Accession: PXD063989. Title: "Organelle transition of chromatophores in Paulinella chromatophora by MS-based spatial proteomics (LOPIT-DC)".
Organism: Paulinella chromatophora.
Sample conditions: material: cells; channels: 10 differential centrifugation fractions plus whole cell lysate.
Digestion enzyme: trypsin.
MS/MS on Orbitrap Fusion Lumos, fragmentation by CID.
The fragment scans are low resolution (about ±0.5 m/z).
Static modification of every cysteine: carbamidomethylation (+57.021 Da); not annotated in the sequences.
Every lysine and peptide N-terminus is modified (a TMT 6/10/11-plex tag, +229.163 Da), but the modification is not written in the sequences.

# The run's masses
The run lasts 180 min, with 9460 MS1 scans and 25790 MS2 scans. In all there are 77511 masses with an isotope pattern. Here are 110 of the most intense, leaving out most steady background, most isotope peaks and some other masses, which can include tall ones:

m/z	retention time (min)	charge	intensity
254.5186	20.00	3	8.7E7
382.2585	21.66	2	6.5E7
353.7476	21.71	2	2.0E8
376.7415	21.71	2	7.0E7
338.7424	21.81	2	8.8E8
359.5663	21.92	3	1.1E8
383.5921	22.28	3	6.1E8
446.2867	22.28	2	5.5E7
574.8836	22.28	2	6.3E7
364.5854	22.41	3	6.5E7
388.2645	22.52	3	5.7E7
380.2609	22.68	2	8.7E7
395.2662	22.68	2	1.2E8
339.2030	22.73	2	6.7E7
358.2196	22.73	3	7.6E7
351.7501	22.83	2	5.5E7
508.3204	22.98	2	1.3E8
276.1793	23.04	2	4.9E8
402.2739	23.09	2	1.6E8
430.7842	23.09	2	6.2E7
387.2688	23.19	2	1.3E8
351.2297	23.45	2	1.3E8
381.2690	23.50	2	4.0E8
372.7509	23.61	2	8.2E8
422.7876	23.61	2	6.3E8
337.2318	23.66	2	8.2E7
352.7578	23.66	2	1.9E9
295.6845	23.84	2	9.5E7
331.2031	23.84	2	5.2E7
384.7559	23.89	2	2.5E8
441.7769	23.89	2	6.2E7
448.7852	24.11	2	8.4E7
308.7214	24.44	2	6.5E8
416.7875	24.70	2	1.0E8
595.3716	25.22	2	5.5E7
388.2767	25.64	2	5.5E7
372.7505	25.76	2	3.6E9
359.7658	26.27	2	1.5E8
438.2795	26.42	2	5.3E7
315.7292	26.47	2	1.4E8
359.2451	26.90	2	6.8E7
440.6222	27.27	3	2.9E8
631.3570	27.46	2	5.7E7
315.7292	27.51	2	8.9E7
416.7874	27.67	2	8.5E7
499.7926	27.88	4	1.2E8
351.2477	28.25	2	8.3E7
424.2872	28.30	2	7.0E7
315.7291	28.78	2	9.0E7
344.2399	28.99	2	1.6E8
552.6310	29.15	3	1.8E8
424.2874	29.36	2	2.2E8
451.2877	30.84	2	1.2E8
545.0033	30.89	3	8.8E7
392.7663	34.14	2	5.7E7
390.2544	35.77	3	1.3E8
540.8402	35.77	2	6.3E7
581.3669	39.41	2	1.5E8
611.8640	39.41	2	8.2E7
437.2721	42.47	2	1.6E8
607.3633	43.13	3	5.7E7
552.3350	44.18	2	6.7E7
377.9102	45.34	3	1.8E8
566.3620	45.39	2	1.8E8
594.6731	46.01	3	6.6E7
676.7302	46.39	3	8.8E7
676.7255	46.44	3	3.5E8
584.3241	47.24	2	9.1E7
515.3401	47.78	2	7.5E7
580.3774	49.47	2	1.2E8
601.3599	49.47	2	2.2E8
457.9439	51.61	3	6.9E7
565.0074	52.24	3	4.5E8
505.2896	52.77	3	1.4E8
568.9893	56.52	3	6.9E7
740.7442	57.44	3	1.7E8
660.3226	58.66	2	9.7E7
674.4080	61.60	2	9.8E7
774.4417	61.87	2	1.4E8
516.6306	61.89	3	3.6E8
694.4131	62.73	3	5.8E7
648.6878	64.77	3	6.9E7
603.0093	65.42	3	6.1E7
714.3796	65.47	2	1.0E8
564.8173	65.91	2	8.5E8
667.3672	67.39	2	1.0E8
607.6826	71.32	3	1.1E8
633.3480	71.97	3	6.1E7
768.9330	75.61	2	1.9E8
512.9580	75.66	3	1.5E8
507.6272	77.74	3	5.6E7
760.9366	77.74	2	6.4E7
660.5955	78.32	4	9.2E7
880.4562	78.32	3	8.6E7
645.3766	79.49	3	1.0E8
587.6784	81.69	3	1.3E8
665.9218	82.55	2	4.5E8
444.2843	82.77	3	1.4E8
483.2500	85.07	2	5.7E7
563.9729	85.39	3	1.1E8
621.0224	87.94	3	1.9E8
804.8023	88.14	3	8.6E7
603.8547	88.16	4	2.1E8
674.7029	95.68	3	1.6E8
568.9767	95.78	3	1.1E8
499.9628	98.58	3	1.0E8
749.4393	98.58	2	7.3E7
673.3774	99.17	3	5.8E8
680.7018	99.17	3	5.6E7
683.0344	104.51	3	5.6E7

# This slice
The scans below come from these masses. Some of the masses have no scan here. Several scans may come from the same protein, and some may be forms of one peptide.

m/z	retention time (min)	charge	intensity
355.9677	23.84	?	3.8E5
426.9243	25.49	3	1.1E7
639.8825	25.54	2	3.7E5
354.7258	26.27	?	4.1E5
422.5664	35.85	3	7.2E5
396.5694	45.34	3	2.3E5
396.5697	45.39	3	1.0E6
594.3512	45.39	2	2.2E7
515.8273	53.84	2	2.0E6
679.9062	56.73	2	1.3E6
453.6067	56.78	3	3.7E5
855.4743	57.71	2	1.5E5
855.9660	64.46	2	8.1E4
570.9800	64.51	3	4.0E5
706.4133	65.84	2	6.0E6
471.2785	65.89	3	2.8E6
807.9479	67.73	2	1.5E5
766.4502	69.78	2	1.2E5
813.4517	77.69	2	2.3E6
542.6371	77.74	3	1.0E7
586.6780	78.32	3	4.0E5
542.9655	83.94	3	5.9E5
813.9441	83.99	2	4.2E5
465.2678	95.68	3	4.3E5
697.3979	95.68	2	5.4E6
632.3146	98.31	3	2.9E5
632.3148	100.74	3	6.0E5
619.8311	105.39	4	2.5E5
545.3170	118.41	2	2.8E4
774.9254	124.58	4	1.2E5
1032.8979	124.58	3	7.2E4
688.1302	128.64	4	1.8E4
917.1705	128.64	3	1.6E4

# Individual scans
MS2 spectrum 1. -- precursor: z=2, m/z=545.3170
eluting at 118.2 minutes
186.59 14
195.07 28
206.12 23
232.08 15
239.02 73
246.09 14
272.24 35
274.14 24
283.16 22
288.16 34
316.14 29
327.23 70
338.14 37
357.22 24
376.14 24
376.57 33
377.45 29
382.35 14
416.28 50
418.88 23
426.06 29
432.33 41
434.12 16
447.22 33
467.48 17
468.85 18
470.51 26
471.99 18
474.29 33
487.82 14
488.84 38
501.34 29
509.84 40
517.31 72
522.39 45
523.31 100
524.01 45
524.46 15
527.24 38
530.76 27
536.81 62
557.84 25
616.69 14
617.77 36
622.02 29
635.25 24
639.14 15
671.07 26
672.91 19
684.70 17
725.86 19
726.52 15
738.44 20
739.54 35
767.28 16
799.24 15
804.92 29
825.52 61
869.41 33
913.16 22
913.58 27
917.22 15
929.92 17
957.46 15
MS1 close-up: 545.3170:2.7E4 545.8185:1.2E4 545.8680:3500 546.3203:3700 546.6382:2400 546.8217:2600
Call: no confident match

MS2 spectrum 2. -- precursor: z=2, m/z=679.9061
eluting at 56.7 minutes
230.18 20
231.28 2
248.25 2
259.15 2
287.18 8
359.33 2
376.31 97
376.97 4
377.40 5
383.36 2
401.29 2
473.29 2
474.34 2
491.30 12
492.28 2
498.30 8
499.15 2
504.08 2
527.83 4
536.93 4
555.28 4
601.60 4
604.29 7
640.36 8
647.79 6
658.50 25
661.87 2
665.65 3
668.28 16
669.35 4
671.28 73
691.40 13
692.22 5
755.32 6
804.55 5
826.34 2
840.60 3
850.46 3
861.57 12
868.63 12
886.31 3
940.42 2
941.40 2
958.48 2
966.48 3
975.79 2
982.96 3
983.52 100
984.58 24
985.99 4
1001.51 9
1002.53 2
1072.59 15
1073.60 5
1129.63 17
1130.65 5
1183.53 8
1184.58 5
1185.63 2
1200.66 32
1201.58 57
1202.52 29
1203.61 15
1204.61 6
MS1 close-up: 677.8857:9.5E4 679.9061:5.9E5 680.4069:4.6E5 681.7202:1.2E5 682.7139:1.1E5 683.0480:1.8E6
Call: GPNGLSLDK
Est. probability: 99%
Fragment matches:
m/z 259.15: a1+
m/z 287.18: b1+
m/z 359.33: y1-NH3+
m/z 376.31: y1+
m/z 473.29: y2-H2O+
m/z 491.30: y2+
m/z 492.28: y2+ isotope
m/z 498.30: b3+
m/z 499.15: b3+ isotope
m/z 527.83: y8-H2O++
m/z 536.93: y8++
m/z 555.28: b4+
m/z 604.29: y3+
m/z 640.36: a5+
m/z 668.28: b5+
m/z 669.35: b5+ isotope
m/z 671.28: precursor-H2O++
m/z 691.40: y4+
m/z 692.22: y4+ isotope
m/z 755.32: b6+
m/z 804.55: y5+
m/z 840.60: a7+
m/z 850.46: b7-H2O+
m/z 861.57: y6+
m/z 868.63: b7+
m/z 966.48: b8-NH3+
m/z 983.52: b8+
m/z 984.58: b8+ isotope
m/z 1072.59: y8+
m/z 1073.60: y8+ isotope

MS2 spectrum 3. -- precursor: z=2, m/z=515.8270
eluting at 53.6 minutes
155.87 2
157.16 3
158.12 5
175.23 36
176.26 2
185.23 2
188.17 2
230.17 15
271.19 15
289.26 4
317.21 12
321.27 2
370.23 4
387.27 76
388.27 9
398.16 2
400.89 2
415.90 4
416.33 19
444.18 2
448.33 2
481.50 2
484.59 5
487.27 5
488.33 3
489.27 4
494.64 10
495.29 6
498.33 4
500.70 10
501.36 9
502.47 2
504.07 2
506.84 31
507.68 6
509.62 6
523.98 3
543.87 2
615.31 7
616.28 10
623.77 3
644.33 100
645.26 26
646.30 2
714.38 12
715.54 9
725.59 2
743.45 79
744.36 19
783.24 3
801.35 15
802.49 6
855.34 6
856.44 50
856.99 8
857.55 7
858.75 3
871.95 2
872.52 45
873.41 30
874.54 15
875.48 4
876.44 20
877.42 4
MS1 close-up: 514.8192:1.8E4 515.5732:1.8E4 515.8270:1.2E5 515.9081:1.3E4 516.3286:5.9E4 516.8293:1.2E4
Call: SVVEVLR
Est. probability: 90%
Fragment matches:
m/z 157.16: y1-H2O+
m/z 158.12: y1-NH3+
m/z 175.23: y1+
m/z 271.19: y2-NH3+
m/z 289.26: a1+
m/z 317.21: b1+
m/z 370.23: y3-NH3+
m/z 387.27: y3+
m/z 398.16: b2-H2O+
m/z 416.33: b2+
m/z 487.27: a3+
m/z 506.84: precursor-H2O++
m/z 615.31: y5+
m/z 644.33: b4+
m/z 645.26: b4+ isotope
m/z 714.38: y6+
m/z 743.45: b5+
m/z 744.36: b5+ isotope
m/z 856.44: b6+

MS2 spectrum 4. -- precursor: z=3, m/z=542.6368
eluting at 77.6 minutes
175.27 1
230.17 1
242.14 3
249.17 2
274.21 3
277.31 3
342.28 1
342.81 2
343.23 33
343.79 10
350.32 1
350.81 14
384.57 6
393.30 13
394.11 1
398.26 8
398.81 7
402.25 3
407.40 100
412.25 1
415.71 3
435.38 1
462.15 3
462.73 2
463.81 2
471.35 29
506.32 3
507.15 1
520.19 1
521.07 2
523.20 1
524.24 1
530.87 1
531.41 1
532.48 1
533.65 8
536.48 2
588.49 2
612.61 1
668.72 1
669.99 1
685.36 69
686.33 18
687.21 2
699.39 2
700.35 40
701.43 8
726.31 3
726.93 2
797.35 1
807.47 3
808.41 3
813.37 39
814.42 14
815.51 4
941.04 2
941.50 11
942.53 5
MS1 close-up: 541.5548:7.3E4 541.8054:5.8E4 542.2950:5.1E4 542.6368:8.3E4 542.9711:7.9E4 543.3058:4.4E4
Call: LQNDIQPWQVR
Est. probability: 99%
Fragment matches:
m/z 274.21: y2+
m/z 343.23: b1+ or y5++
m/z 350.81: b4++
m/z 402.25: y3+
m/z 407.40: b5++ or y6++
m/z 471.35: b2+ or b6++
m/z 685.36: y5+
m/z 686.33: y5+ isotope
m/z 700.35: b4+
m/z 701.43: b4+ isotope
m/z 726.31: b10++
m/z 813.37: y6+
m/z 814.42: y6+ isotope
m/z 941.50: b6+
m/z 942.53: b6+ isotope

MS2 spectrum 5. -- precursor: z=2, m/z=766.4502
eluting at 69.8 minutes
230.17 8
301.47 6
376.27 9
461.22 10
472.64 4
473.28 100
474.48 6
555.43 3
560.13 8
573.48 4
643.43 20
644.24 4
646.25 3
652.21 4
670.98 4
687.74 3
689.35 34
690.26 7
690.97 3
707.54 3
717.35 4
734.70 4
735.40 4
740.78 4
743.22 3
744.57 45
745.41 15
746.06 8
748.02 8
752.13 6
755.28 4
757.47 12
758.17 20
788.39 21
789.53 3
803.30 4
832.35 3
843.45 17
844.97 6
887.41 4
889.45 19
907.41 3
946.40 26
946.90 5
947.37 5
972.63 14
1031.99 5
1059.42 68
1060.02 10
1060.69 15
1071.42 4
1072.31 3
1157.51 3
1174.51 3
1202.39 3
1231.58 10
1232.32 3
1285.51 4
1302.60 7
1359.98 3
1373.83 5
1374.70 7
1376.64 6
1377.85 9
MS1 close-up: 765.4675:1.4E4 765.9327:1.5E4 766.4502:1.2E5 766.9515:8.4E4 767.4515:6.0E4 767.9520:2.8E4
Call: ACVEVTGLPK
Est. probability: 99%
Fragment matches:
m/z 376.27: y1+
m/z 461.22: b2+
m/z 473.28: y2+
m/z 560.13: b3+
m/z 643.43: y4+
m/z 644.24: y4+ isotope
m/z 689.35: b4+
m/z 690.26: b4+ isotope
m/z 744.57: y5+
m/z 745.41: y5+ isotope
m/z 757.47: precursor-H2O++
m/z 788.39: b5+
m/z 789.53: b5+ isotope
m/z 843.45: y6+
m/z 889.45: b6+
m/z 946.40: b7+
m/z 972.63: y7+
m/z 1059.42: b8+
m/z 1231.58: y9+

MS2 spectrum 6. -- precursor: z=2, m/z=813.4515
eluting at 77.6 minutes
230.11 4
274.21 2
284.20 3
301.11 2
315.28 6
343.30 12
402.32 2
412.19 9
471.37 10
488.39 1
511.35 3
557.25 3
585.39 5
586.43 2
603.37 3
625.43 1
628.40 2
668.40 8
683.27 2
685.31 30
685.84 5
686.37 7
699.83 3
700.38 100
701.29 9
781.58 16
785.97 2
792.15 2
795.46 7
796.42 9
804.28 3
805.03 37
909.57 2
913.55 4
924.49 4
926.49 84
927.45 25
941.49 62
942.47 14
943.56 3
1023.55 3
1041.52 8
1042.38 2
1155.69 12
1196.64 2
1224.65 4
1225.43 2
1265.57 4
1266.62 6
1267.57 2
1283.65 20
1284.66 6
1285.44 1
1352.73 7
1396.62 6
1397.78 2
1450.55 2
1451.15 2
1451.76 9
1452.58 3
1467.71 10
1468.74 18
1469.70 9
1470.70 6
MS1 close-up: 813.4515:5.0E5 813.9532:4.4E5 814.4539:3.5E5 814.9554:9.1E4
The same neutral mass as scan 4, at another charge and at about the same time. Recurring here: scan 4's b4+, b6+, y2+, y3+ and y5+.
Call: LQNDIQPWQVR
Est. probability: 99%
Fragment matches:
m/z 274.21: y2+
m/z 315.28: a1+
m/z 343.30: b1+
m/z 402.32: y3+
m/z 471.37: b2+
m/z 557.25: a3+
m/z 585.39: b3+
m/z 586.43: b3+ isotope
m/z 668.40: y5-NH3+
m/z 683.27: b4-NH3+
m/z 685.31: y5+
m/z 700.38: b4+
m/z 701.29: b4+ isotope
m/z 796.42: b5-NH3+ or y6-NH3+
m/z 913.55: a6+
m/z 924.49: b6-NH3+
m/z 926.49: y7+
m/z 927.45: y7+ isotope
m/z 941.49: b6+
m/z 942.47: b6+ isotope
m/z 1023.55: y8-H2O+
m/z 1041.52: y8+
m/z 1042.38: y8+ isotope
m/z 1155.69: y9+
m/z 1224.65: b8+
m/z 1265.57: y10-H2O+
m/z 1266.62: y10-NH3+
m/z 1267.57: y10-NH3+ isotope
m/z 1283.65: y10+
m/z 1284.66: y10+ isotope
m/z 1352.73: b9+
m/z 1451.76: b10+
m/z 1452.58: b10+ isotope

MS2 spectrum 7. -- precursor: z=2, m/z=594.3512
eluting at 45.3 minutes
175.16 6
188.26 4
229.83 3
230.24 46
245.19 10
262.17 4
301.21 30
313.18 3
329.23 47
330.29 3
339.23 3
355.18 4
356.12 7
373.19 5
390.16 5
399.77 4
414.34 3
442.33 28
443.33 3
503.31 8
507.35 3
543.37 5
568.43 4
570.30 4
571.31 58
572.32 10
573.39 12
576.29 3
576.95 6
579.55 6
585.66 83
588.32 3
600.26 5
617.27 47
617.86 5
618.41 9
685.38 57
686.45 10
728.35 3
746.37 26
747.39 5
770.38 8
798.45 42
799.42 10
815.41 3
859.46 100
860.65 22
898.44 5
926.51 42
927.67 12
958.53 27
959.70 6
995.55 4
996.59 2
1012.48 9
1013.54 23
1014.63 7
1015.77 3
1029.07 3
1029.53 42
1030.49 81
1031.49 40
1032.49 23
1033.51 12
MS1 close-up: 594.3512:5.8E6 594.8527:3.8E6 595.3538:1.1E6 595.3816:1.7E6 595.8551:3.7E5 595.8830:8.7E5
Call: VLENLQSR
Est. probability: 99%
Fragment matches:
m/z 175.16: y1+
m/z 262.17: y2+
m/z 301.21: a1+
m/z 329.23: b1+
m/z 373.19: y3-NH3+
m/z 390.16: y3+
m/z 414.34: a2+
m/z 442.33: b2+
m/z 443.33: b2+ isotope
m/z 503.31: y4+
m/z 543.37: a3+
m/z 571.31: b3+
m/z 572.32: b3+ isotope
m/z 585.66: precursor-H2O++
m/z 600.26: y5-NH3+
m/z 617.27: y5+
m/z 685.38: b4+
m/z 686.45: b4+ isotope
m/z 728.35: y6-H2O+
m/z 746.37: y6+
m/z 747.39: y6+ isotope
m/z 798.45: b5+
m/z 799.42: b5+ isotope
m/z 859.46: y7+
m/z 860.65: y7+ isotope
m/z 926.51: b6+
m/z 927.67: b6+ isotope
m/z 995.55: b7-H2O+
m/z 1013.54: b7+
m/z 1014.63: b7+ isotope

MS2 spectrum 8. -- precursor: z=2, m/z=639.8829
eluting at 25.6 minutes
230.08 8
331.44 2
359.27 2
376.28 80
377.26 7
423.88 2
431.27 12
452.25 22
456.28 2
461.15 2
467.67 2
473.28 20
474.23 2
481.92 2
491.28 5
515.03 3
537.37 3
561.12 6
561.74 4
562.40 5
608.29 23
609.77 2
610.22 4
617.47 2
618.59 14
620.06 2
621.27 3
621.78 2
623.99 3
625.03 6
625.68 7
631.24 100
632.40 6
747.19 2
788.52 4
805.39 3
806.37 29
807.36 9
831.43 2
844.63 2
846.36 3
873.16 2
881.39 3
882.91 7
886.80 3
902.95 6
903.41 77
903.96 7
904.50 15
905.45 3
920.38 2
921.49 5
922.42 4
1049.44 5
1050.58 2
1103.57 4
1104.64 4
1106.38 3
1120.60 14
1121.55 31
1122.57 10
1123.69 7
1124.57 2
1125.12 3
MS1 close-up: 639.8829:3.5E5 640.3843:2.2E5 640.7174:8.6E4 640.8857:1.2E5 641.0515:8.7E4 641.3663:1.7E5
Call: SRPFADK
Est. probability: 90%
Fragment matches:
m/z 376.28: y1+
m/z 377.26: y1+ isotope
m/z 452.25: b6++
m/z 456.28: b2-NH3+
m/z 473.28: b2+
m/z 481.92: y6++
m/z 491.28: y2+
m/z 562.40: y3+
m/z 631.24: precursor-H2O++
m/z 806.37: y5+
m/z 807.36: y5+ isotope
m/z 903.41: b6+

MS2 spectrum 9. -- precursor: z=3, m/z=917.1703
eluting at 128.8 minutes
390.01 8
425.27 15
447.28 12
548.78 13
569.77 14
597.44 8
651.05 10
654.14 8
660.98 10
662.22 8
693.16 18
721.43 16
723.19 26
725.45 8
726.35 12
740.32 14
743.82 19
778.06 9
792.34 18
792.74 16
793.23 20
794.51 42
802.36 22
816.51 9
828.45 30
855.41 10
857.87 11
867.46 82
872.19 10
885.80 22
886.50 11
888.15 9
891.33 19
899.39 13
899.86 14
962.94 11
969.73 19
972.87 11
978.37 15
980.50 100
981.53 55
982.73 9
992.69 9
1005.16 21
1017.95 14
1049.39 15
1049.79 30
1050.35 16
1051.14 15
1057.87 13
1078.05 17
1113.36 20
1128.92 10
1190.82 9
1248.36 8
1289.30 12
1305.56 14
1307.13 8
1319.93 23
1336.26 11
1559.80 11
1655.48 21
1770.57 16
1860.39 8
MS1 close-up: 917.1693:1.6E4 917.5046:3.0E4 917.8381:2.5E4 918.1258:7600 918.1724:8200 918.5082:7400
Call: PVVQTLLPLDPQGIASPDDEIFR
Est. probability: 90%
Fragment matches:
m/z 693.16: b11-H2O++
m/z 723.19: y13++
m/z 794.51: y6+ or b13++
m/z 867.46: b6+
m/z 885.80: y16++
m/z 886.50: b15++
m/z 891.33: y7+
m/z 969.73: b17-H2O++
m/z 978.37: y8+
m/z 980.50: b7+
m/z 981.53: b7+ isotope
m/z 1049.39: y9+ or y19++
m/z 1113.36: y20++
m/z 1190.82: b9+
m/z 1559.80: y14+

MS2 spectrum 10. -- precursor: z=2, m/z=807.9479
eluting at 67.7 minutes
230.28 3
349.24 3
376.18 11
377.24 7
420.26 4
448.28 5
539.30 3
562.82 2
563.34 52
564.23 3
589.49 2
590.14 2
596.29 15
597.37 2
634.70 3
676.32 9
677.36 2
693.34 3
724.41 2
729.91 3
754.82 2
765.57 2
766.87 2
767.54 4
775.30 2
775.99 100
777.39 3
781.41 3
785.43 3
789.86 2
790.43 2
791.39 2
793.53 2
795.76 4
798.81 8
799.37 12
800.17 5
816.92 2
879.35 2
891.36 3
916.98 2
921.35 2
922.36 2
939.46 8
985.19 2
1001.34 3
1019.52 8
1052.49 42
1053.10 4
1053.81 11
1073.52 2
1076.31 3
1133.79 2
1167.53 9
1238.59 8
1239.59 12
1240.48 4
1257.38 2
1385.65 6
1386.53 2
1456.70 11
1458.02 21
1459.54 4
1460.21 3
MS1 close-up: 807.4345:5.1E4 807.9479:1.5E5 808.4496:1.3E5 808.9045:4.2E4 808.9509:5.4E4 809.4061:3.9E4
Call: FADLQSQGYK
Est. probability: 98%
Fragment matches:
m/z 349.24: a1+
m/z 376.18: y1+
m/z 420.26: a2+
m/z 448.28: b2+
m/z 539.30: y2+
m/z 563.34: b3+
m/z 564.23: b3+ isotope
m/z 596.29: y3+
m/z 597.37: y3+ isotope
m/z 676.32: b4+
m/z 677.36: b4+ isotope
m/z 724.41: y4+
m/z 793.53: y5-H2O+
m/z 891.36: b6+
m/z 922.36: y6-NH3+
m/z 939.46: y6+
m/z 1019.52: b7+
m/z 1052.49: y7+
m/z 1167.53: y8+
m/z 1238.59: y9+
m/z 1239.59: b9+
m/z 1240.48: b9+ isotope

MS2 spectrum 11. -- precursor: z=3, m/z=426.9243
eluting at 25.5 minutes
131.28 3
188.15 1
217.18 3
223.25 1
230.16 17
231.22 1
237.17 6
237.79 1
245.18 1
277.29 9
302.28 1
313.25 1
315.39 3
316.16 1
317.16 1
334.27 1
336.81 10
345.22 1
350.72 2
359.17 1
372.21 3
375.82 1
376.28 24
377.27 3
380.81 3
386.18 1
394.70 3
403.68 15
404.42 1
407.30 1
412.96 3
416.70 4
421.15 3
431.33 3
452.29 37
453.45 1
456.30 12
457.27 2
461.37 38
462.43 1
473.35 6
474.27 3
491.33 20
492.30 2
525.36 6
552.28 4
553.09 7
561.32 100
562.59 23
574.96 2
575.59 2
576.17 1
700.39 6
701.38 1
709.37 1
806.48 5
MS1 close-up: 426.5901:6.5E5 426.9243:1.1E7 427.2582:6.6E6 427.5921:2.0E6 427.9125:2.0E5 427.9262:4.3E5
Same neutral mass as scan 8, at another charge and at about the same time. The peaks in common include that scan's b6++, y1+, y2+ and y5+.
Call: SRPFADK
Est. probability: 99%
Fragment matches:
m/z 376.28: y1+
m/z 377.27: y1+ isotope
m/z 403.68: y5++
m/z 452.29: b6++
m/z 456.30: b2-NH3+
m/z 457.27: b2-NH3+ isotope
m/z 491.33: y2+
m/z 492.30: y2+ isotope
m/z 552.28: b3-H2O+
m/z 700.39: b4-NH3+
m/z 701.38: b4-NH3+ isotope
m/z 806.48: y5+

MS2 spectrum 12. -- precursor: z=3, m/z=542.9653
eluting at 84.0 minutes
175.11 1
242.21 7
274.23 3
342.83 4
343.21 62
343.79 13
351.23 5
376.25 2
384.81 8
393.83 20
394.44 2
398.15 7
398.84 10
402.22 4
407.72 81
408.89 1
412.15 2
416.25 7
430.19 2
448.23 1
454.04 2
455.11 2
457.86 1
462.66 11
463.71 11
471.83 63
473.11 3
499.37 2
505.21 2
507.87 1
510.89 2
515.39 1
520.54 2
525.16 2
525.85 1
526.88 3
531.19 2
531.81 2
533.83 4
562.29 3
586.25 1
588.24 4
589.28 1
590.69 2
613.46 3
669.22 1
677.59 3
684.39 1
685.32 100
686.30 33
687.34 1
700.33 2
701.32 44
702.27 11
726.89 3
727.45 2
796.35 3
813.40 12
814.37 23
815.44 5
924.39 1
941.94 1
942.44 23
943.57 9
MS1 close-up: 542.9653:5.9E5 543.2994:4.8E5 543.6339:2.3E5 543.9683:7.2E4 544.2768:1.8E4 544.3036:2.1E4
Compared with scan 4, the neutral mass is about 0.99 Da heavier. Recurring here: that scan's y2+, y3+, y5+ and y6+.
Call: LQN[Deamidated]DIQPWQVR
Est. probability: 85%
Fragment matches:
m/z 274.23: y2+
m/z 343.21: b1+ or y5++
m/z 398.84: b5-H2O++ or y6-NH3++
m/z 402.22: y3+
m/z 407.72: b5++ or y6++
m/z 462.66: b6-H2O++
m/z 471.83: b6++
m/z 588.24: y4+
m/z 589.28: y4+ isotope
m/z 613.46: b8++
m/z 685.32: y5+
m/z 686.30: y5+ isotope
m/z 701.32: b4+
m/z 702.27: b4+ isotope
m/z 726.89: b10++
m/z 813.40: y6+
m/z 814.37: b5+
m/z 815.44: b5+ isotope
m/z 942.44: b6+
m/z 943.57: b6+ isotope

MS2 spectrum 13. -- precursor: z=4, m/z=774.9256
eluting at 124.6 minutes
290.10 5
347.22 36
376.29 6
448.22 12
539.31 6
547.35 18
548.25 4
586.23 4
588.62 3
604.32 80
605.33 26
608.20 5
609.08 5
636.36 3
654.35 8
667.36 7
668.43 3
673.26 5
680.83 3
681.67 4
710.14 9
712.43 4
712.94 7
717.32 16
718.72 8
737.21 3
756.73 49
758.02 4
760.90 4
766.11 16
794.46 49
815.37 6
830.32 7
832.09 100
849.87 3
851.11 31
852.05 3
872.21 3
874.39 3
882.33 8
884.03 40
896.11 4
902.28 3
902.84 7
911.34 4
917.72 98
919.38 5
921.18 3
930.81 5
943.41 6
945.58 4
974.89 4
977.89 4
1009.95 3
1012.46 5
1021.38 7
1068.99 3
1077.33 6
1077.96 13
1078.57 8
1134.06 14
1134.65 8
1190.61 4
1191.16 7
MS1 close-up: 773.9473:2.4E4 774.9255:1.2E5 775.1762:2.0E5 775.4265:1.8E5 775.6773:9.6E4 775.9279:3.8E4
Call: FEDAEAPLLEERPINSIILLGVTGDR
Est. probability: 90%
Fragment matches:
m/z 290.10: y2+
m/z 347.22: y3+
m/z 448.22: y4+
m/z 547.35: y5+
m/z 548.25: y5+ isotope
m/z 604.32: y6+
m/z 605.33: y6+ isotope
m/z 717.32: y7+
m/z 874.39: b6-H2O+
m/z 1077.96: b17++
m/z 1134.06: b18++

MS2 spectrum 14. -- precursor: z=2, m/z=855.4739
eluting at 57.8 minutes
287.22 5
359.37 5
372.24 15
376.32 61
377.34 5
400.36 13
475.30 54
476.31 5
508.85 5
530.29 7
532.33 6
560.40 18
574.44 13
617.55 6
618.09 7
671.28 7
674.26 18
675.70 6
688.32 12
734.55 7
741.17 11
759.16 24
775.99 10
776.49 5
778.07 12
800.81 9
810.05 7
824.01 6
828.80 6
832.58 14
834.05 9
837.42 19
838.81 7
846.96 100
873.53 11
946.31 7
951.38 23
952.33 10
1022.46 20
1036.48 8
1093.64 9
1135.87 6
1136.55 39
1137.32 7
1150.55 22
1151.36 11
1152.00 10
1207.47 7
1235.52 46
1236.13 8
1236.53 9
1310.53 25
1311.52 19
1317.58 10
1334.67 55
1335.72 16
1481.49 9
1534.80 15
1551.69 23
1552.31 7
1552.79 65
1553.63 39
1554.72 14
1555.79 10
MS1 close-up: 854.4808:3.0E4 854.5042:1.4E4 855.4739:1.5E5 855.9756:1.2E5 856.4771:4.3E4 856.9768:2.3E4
Call: GLCGGYNANVVK
Est. probability: 99%
Fragment matches:
m/z 287.22: b1+
m/z 359.37: y1-NH3+
m/z 372.24: a2+
m/z 376.32: y1+
m/z 377.34: y1+ isotope
m/z 400.36: b2+
m/z 475.30: y2+
m/z 476.31: y2+ isotope
m/z 532.33: a3+
m/z 560.40: b3+
m/z 574.44: y3+
m/z 671.28: y4-NH3+
m/z 674.26: b5+
m/z 688.32: y4+
m/z 837.42: b6+
m/z 873.53: y6+
m/z 951.38: b7+
m/z 952.33: b7+ isotope
m/z 1022.46: b8+
m/z 1036.48: y7+
m/z 1093.64: y8+
m/z 1136.55: b9+
m/z 1150.55: y9+
m/z 1151.36: y9+ isotope
m/z 1207.47: a10+
m/z 1235.52: b10+
m/z 1310.53: y10+
m/z 1311.52: y10+ isotope
m/z 1317.58: b11-NH3+
m/z 1334.67: b11+
m/z 1335.72: b11+ isotope

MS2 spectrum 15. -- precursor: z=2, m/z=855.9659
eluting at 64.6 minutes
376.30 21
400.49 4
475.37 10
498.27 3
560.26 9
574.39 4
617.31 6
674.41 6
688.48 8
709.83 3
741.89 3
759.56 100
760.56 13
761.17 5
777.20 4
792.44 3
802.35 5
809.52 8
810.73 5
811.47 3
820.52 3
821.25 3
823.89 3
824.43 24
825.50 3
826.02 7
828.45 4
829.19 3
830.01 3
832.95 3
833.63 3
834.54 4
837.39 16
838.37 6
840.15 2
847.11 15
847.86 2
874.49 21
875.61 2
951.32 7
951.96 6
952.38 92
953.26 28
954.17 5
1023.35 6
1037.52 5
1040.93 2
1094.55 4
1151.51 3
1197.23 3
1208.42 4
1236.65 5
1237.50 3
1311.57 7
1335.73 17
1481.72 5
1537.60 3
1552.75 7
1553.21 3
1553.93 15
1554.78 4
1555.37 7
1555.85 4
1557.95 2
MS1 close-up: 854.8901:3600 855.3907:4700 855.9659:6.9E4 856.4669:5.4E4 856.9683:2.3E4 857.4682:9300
Compared with scan 14, the neutral mass is about 0.98 Da heavier. The peaks in common include that scan's b3+, b5+, b6+, y1+, y2+, y3+ and y4+.
Call: GLCGGYN[Deamidated]ANVVK
Est. probability: 98%
Fragment matches:
m/z 376.30: y1+
m/z 475.37: y2+
m/z 560.26: b3+
m/z 574.39: y3+
m/z 617.31: b4+
m/z 674.41: b5+
m/z 688.48: y4+
m/z 759.56: y5+
m/z 760.56: y5+ isotope
m/z 837.39: b6+
m/z 838.37: b6+ isotope
m/z 847.11: precursor-H2O++
m/z 874.49: y6+
m/z 875.61: y6+ isotope
m/z 952.38: b7+
m/z 953.26: b7+ isotope
m/z 1023.35: b8+
m/z 1037.52: y7+
m/z 1094.55: y8+
m/z 1151.51: y9+
m/z 1236.65: b10+
m/z 1237.50: b10+ isotope
m/z 1311.57: y10+
m/z 1335.73: b11+

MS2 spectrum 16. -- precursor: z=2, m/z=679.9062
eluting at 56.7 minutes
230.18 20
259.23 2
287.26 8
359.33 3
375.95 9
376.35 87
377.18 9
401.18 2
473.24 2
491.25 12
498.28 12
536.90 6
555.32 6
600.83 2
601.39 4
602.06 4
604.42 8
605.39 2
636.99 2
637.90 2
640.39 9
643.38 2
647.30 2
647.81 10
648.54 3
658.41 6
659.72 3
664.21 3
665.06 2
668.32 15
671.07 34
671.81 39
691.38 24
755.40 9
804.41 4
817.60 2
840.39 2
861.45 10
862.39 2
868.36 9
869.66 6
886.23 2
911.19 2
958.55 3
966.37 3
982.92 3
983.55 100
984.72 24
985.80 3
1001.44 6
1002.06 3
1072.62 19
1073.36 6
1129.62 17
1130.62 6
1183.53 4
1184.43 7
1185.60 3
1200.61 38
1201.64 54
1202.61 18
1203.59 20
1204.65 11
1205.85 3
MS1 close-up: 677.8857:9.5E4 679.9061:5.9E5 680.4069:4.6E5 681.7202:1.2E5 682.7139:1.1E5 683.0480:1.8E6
The same precursor as scan 2 and at about the same time. Recurring here: scan 2's y1+, y2+, y3+, y4+, y5+, y6+, y8+ and y8++.
Call: GPNGLSLDK
Est. probability: 99%
Fragment matches:
m/z 259.23: a1+
m/z 287.26: b1+
m/z 376.35: y1+
m/z 377.18: y1+ isotope
m/z 473.24: y2-H2O+
m/z 491.25: y2+
m/z 498.28: b3+
m/z 536.90: y8++
m/z 555.32: b4+
m/z 604.42: y3+
m/z 605.39: y3+ isotope
m/z 640.39: a5+
m/z 668.32: b5+
m/z 671.07: precursor-H2O++
m/z 671.81: precursor-NH3++
m/z 691.38: y4+
m/z 755.40: b6+
m/z 804.41: y5+
m/z 861.45: y6+
m/z 862.39: y6+ isotope
m/z 868.36: b7+
m/z 958.55: y7-NH3+
m/z 983.55: b8+
m/z 984.72: b8+ isotope
m/z 1072.62: y8+

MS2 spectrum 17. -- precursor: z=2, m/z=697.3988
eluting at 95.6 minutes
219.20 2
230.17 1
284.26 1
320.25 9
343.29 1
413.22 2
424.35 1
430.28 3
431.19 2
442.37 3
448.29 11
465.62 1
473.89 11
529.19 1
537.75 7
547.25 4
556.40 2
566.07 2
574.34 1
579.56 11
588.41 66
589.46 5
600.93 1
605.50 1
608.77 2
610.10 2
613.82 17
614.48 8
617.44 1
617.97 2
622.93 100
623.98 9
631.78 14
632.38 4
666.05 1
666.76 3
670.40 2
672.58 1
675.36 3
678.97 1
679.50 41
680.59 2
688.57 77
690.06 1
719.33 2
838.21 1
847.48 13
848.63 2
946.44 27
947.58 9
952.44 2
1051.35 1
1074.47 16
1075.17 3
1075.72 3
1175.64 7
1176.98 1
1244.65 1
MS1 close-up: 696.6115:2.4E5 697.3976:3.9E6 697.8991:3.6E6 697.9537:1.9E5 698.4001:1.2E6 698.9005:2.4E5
Call: IVNYQVQTSI
Est. probability: 99%
Fragment matches:
m/z 219.20: y2+
m/z 320.25: y3+
m/z 430.28: y4-H2O+
m/z 442.37: b2+
m/z 448.29: y4+
m/z 547.25: y5+
m/z 556.40: b3+
m/z 675.36: y6+
m/z 688.57: precursor-H2O++
m/z 719.33: b4+
m/z 847.48: b5+
m/z 848.63: b5+ isotope
m/z 946.44: b6+
m/z 947.58: b6+ isotope
m/z 1074.47: b7+
m/z 1175.64: b8+

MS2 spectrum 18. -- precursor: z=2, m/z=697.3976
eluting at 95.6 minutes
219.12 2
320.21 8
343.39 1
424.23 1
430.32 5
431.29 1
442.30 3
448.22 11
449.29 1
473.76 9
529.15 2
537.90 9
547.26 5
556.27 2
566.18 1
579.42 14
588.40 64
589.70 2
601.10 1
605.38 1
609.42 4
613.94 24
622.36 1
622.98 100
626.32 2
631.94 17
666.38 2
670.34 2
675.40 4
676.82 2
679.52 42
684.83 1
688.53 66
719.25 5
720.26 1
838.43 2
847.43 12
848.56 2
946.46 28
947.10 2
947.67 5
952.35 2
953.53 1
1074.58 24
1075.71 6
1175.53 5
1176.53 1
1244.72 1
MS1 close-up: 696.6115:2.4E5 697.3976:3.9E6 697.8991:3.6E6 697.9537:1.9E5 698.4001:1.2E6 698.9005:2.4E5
The same precursor as scan 17 and at about the same time. Recurring here: scan 17's b6+, b7+, b8+, y2+, y3+, y4+, y5+ and y6+.
Call: IVNYQVQTSI
Est. probability: 99%
Fragment matches:
m/z 219.12: y2+
m/z 320.21: y3+
m/z 424.23: b2-H2O+
m/z 430.32: y4-H2O+
m/z 431.29: y4-H2O+ isotope
m/z 442.30: b2+
m/z 448.22: y4+
m/z 449.29: y4+ isotope
m/z 547.26: y5+
m/z 675.40: y6+
m/z 688.53: precursor-H2O++
m/z 719.25: b4+
m/z 720.26: b4+ isotope
m/z 838.43: y7+
m/z 847.43: b5+
m/z 848.56: b5+ isotope
m/z 946.46: b6+
m/z 952.35: y8+
m/z 953.53: y8+ isotope
m/z 1074.58: b7+
m/z 1075.71: b7+ isotope
m/z 1175.53: b8+
m/z 1176.53: b8+ isotope

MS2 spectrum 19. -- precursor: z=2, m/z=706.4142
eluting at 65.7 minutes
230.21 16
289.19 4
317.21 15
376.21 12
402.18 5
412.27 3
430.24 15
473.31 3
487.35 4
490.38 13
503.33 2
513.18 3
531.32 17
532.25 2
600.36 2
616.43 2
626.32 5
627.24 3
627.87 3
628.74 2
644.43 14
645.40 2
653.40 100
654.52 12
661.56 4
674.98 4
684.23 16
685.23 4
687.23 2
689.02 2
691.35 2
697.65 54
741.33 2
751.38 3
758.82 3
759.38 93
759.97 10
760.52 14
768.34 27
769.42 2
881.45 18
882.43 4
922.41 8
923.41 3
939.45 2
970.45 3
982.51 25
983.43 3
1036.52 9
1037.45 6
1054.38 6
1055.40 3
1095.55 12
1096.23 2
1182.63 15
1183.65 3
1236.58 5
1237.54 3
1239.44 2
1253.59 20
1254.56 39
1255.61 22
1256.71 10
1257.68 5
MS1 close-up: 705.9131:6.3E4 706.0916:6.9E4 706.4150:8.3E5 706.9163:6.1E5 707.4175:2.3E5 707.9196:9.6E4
Call: SLTLDYNK
Est. probability: 99%
Fragment matches:
m/z 289.19: a1+
m/z 317.21: b1+
m/z 376.21: y1+
m/z 402.18: a2+
m/z 412.27: b2-H2O+
m/z 430.24: b2+
m/z 473.31: y2-NH3+
m/z 490.38: y2+
m/z 503.33: a3+
m/z 513.18: b3-H2O+
m/z 531.32: b3+
m/z 532.25: b3+ isotope
m/z 616.43: a4+
m/z 626.32: b4-H2O+
m/z 644.43: b4+
m/z 645.40: b4+ isotope
m/z 653.40: y3+
m/z 654.52: y3+ isotope
m/z 697.65: precursor-H2O++
m/z 741.33: b5-H2O+
m/z 751.38: y4-NH3+
m/z 759.38: b5+
m/z 768.34: y4+
m/z 769.42: y4+ isotope
m/z 881.45: y5+
m/z 882.43: y5+ isotope
m/z 922.41: b6+
m/z 923.41: b6+ isotope
m/z 982.51: y6+
m/z 983.43: y6+ isotope
m/z 1036.52: b7+
m/z 1037.45: b7+ isotope
m/z 1095.55: y7+

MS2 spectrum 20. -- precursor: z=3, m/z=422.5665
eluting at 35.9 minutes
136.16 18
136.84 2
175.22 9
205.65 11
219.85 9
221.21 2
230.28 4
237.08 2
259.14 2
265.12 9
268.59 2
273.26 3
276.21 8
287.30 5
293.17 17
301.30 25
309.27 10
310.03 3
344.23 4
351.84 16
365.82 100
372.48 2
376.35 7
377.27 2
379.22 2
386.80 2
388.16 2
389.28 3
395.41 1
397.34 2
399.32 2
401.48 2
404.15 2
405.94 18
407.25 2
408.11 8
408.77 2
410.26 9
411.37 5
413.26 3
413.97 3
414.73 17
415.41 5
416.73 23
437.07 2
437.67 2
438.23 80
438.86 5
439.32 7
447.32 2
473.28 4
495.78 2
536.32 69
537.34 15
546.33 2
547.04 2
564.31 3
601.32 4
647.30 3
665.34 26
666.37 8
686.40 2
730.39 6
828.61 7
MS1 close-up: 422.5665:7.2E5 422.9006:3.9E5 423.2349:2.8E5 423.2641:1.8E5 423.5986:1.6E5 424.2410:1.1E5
Call: AHYELFTR
Est. probability: 95%
Fragment matches:
m/z 136.16: imm(Y)
m/z 175.22: y1+
m/z 219.85: b2++
m/z 273.26: a1+
m/z 276.21: y2+
m/z 301.30: b1+ or b3++
m/z 365.82: b4++
m/z 405.94: y6-H2O++
m/z 410.26: a2+
m/z 414.73: y6++
m/z 416.73: precursor-H2O+++
m/z 438.23: b2+
m/z 536.32: y4+
m/z 537.34: y4+ isotope
m/z 601.32: b3+
m/z 665.34: y5+
m/z 666.37: y5+ isotope
m/z 730.39: b4+
m/z 828.61: y6+

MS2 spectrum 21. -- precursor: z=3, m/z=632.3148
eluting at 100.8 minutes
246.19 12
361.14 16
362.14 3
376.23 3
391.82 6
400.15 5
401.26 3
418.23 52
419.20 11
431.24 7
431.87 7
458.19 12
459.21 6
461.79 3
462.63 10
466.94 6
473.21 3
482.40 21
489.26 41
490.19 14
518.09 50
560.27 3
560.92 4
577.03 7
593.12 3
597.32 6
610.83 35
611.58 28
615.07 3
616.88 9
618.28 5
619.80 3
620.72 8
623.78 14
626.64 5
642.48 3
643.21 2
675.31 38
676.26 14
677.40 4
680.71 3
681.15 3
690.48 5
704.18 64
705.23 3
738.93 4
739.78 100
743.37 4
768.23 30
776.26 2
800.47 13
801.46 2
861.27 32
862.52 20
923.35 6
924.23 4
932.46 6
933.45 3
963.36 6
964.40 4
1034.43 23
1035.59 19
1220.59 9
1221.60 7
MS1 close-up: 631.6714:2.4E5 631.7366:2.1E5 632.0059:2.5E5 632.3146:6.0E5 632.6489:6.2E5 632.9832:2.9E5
Call: DLPSTGYAWWAGN[Deamidated]AR
Est. probability: 98%
Fragment matches:
m/z 246.19: y2+
m/z 361.14: y3+
m/z 362.14: y3+ isotope
m/z 400.15: y4-H2O+
m/z 418.23: y4+
m/z 419.20: y4+ isotope
m/z 431.24: y7++
m/z 458.19: b2+
m/z 466.94: y8++
m/z 473.21: b7-H2O++
m/z 482.40: b7++
m/z 489.26: y5+
m/z 490.19: y5+ isotope
m/z 518.09: b8++
m/z 610.83: b9++
m/z 618.28: y11-H2O++
m/z 642.48: b4+
m/z 675.31: y6+
m/z 676.26: y6+ isotope
m/z 704.18: b10++
m/z 739.78: b11++
m/z 743.37: b5+
m/z 768.23: b12++
m/z 800.47: b6+
m/z 801.46: b6+ isotope
m/z 861.27: y7+ or b14++
m/z 932.46: y8+
m/z 933.45: y8+ isotope
m/z 963.36: b7+
m/z 964.40: b7+ isotope
m/z 1034.43: b8+
m/z 1220.59: b9+
m/z 1221.60: b9+ isotope

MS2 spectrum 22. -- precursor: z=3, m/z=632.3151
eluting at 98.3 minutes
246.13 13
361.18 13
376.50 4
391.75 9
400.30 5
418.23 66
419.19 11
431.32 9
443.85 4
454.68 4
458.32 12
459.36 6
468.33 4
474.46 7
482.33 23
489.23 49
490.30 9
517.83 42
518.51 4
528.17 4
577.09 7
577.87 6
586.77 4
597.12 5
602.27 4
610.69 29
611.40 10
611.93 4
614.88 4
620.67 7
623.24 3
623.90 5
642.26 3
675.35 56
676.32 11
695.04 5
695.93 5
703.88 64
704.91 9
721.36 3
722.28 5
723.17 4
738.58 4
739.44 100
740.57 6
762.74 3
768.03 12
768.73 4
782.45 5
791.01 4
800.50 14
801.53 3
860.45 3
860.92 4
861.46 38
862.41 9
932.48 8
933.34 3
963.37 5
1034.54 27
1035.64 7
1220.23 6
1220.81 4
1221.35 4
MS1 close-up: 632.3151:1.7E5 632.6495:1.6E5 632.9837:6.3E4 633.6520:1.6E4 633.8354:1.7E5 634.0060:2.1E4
The same precursor as scan 21, but 3 min earlier. Recurring here: that scan's b12++, y2+, y3+, y4+, y5+, y6+, y7++ and y8+.
Call: DLPSTGYAWWAGN[Deamidated]AR
Est. probability: 98%
Fragment matches:
m/z 246.13: y2+
m/z 361.18: y3+
m/z 400.30: y4-H2O+
m/z 418.23: y4+
m/z 419.19: y4+ isotope
m/z 431.32: y7++
m/z 458.32: b2+
m/z 482.33: b7++
m/z 489.23: y5+
m/z 490.30: y5+ isotope
m/z 517.83: b8++
m/z 610.69: b9++
m/z 642.26: b4+
m/z 675.35: y6+
m/z 676.32: y6+ isotope
m/z 703.88: b10++
m/z 739.44: b11++
m/z 768.03: b12++
m/z 782.45: b6-H2O+
m/z 800.50: b6+
m/z 801.53: b6+ isotope
m/z 860.92: b14++
m/z 861.46: y7+
m/z 862.41: y7+ isotope
m/z 932.48: y8+
m/z 933.34: y8+ isotope
m/z 1034.54: b8+
m/z 1035.64: b8+ isotope

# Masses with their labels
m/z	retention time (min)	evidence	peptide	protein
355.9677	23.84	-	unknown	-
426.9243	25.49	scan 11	SRPFADK	atpC
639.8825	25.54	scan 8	SRPFADK	atpC
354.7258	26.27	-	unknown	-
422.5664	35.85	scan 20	AHYELFTR	cysD
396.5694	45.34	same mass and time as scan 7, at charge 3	VLENLQSR	atpC
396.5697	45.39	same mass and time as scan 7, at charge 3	VLENLQSR	atpC
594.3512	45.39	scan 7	VLENLQSR	atpC
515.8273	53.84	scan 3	SVVEVLR	cysD
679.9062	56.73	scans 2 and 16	GPNGLSLDK	psbC
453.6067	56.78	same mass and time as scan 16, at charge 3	GPNGLSLDK	psbC
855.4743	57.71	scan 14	GLCGGYNANVVK	atpC
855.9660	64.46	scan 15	GLCGGYN[Deamidated]ANVVK	atpC
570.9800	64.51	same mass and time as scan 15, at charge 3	GLCGGYN[Deamidated]ANVVK	atpC
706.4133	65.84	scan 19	SLTLDYNK	atpC
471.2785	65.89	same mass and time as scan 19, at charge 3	SLTLDYNK	atpC
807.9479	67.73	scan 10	FADLQSQGYK	atpC
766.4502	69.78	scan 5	ACVEVTGLPK	Reactive intermediate/imine deaminase (B1X5V9)
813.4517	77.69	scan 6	LQNDIQPWQVR	psbC
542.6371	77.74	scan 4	LQNDIQPWQVR	psbC
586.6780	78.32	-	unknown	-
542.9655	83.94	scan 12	LQN[Deamidated]DIQPWQVR	psbC
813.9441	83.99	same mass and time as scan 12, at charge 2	LQN[Deamidated]DIQPWQVR	psbC
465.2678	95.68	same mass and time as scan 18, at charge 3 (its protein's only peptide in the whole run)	IVNYQVQTSI	tpi (rests on one peptide)
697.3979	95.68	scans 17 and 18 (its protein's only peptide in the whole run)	IVNYQVQTSI	tpi (rests on one peptide)
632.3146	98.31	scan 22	DLPSTGYAWWAGN[Deamidated]AR	psbC
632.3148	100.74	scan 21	DLPSTGYAWWAGN[Deamidated]AR	psbC
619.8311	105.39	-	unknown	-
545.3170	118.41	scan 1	unknown	-
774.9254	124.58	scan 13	FEDAEAPLLEERPINSIILLGVTGDR	atpC
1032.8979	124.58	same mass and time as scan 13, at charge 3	FEDAEAPLLEERPINSIILLGVTGDR	atpC
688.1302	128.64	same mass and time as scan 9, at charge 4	PVVQTLLPLDPQGIASPDDEIFR	atpC
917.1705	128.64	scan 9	PVVQTLLPLDPQGIASPDDEIFR	atpC

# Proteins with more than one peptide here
- Scans 2, 4, 6, 12, 16, 21 and 22: 3 peptides of Photosystem II CP43 reaction center protein (psbC, B1X3H5, Paulinella chromatophora). These scans cover residues 7-21 and 351-370 of its 453 residues.
- Scans 3 and 20: 2 peptides of sulfate adenylyltransferase (cysD, A1XYU2, Paulinella chromatophora). These scans cover residues 212-219 and 391-397 of its 399 residues.
- Scans 7, 8, 9, 10, 11, 13, 14, 15 and 19: 7 peptides of ATP synthase gamma chain, chloroplastic (atpC, B1X3Y7, Paulinella chromatophora). These scans cover residues 42-48, 52-59, 62-99, 105-114, 185-207 and 288-295 of its 314 residues.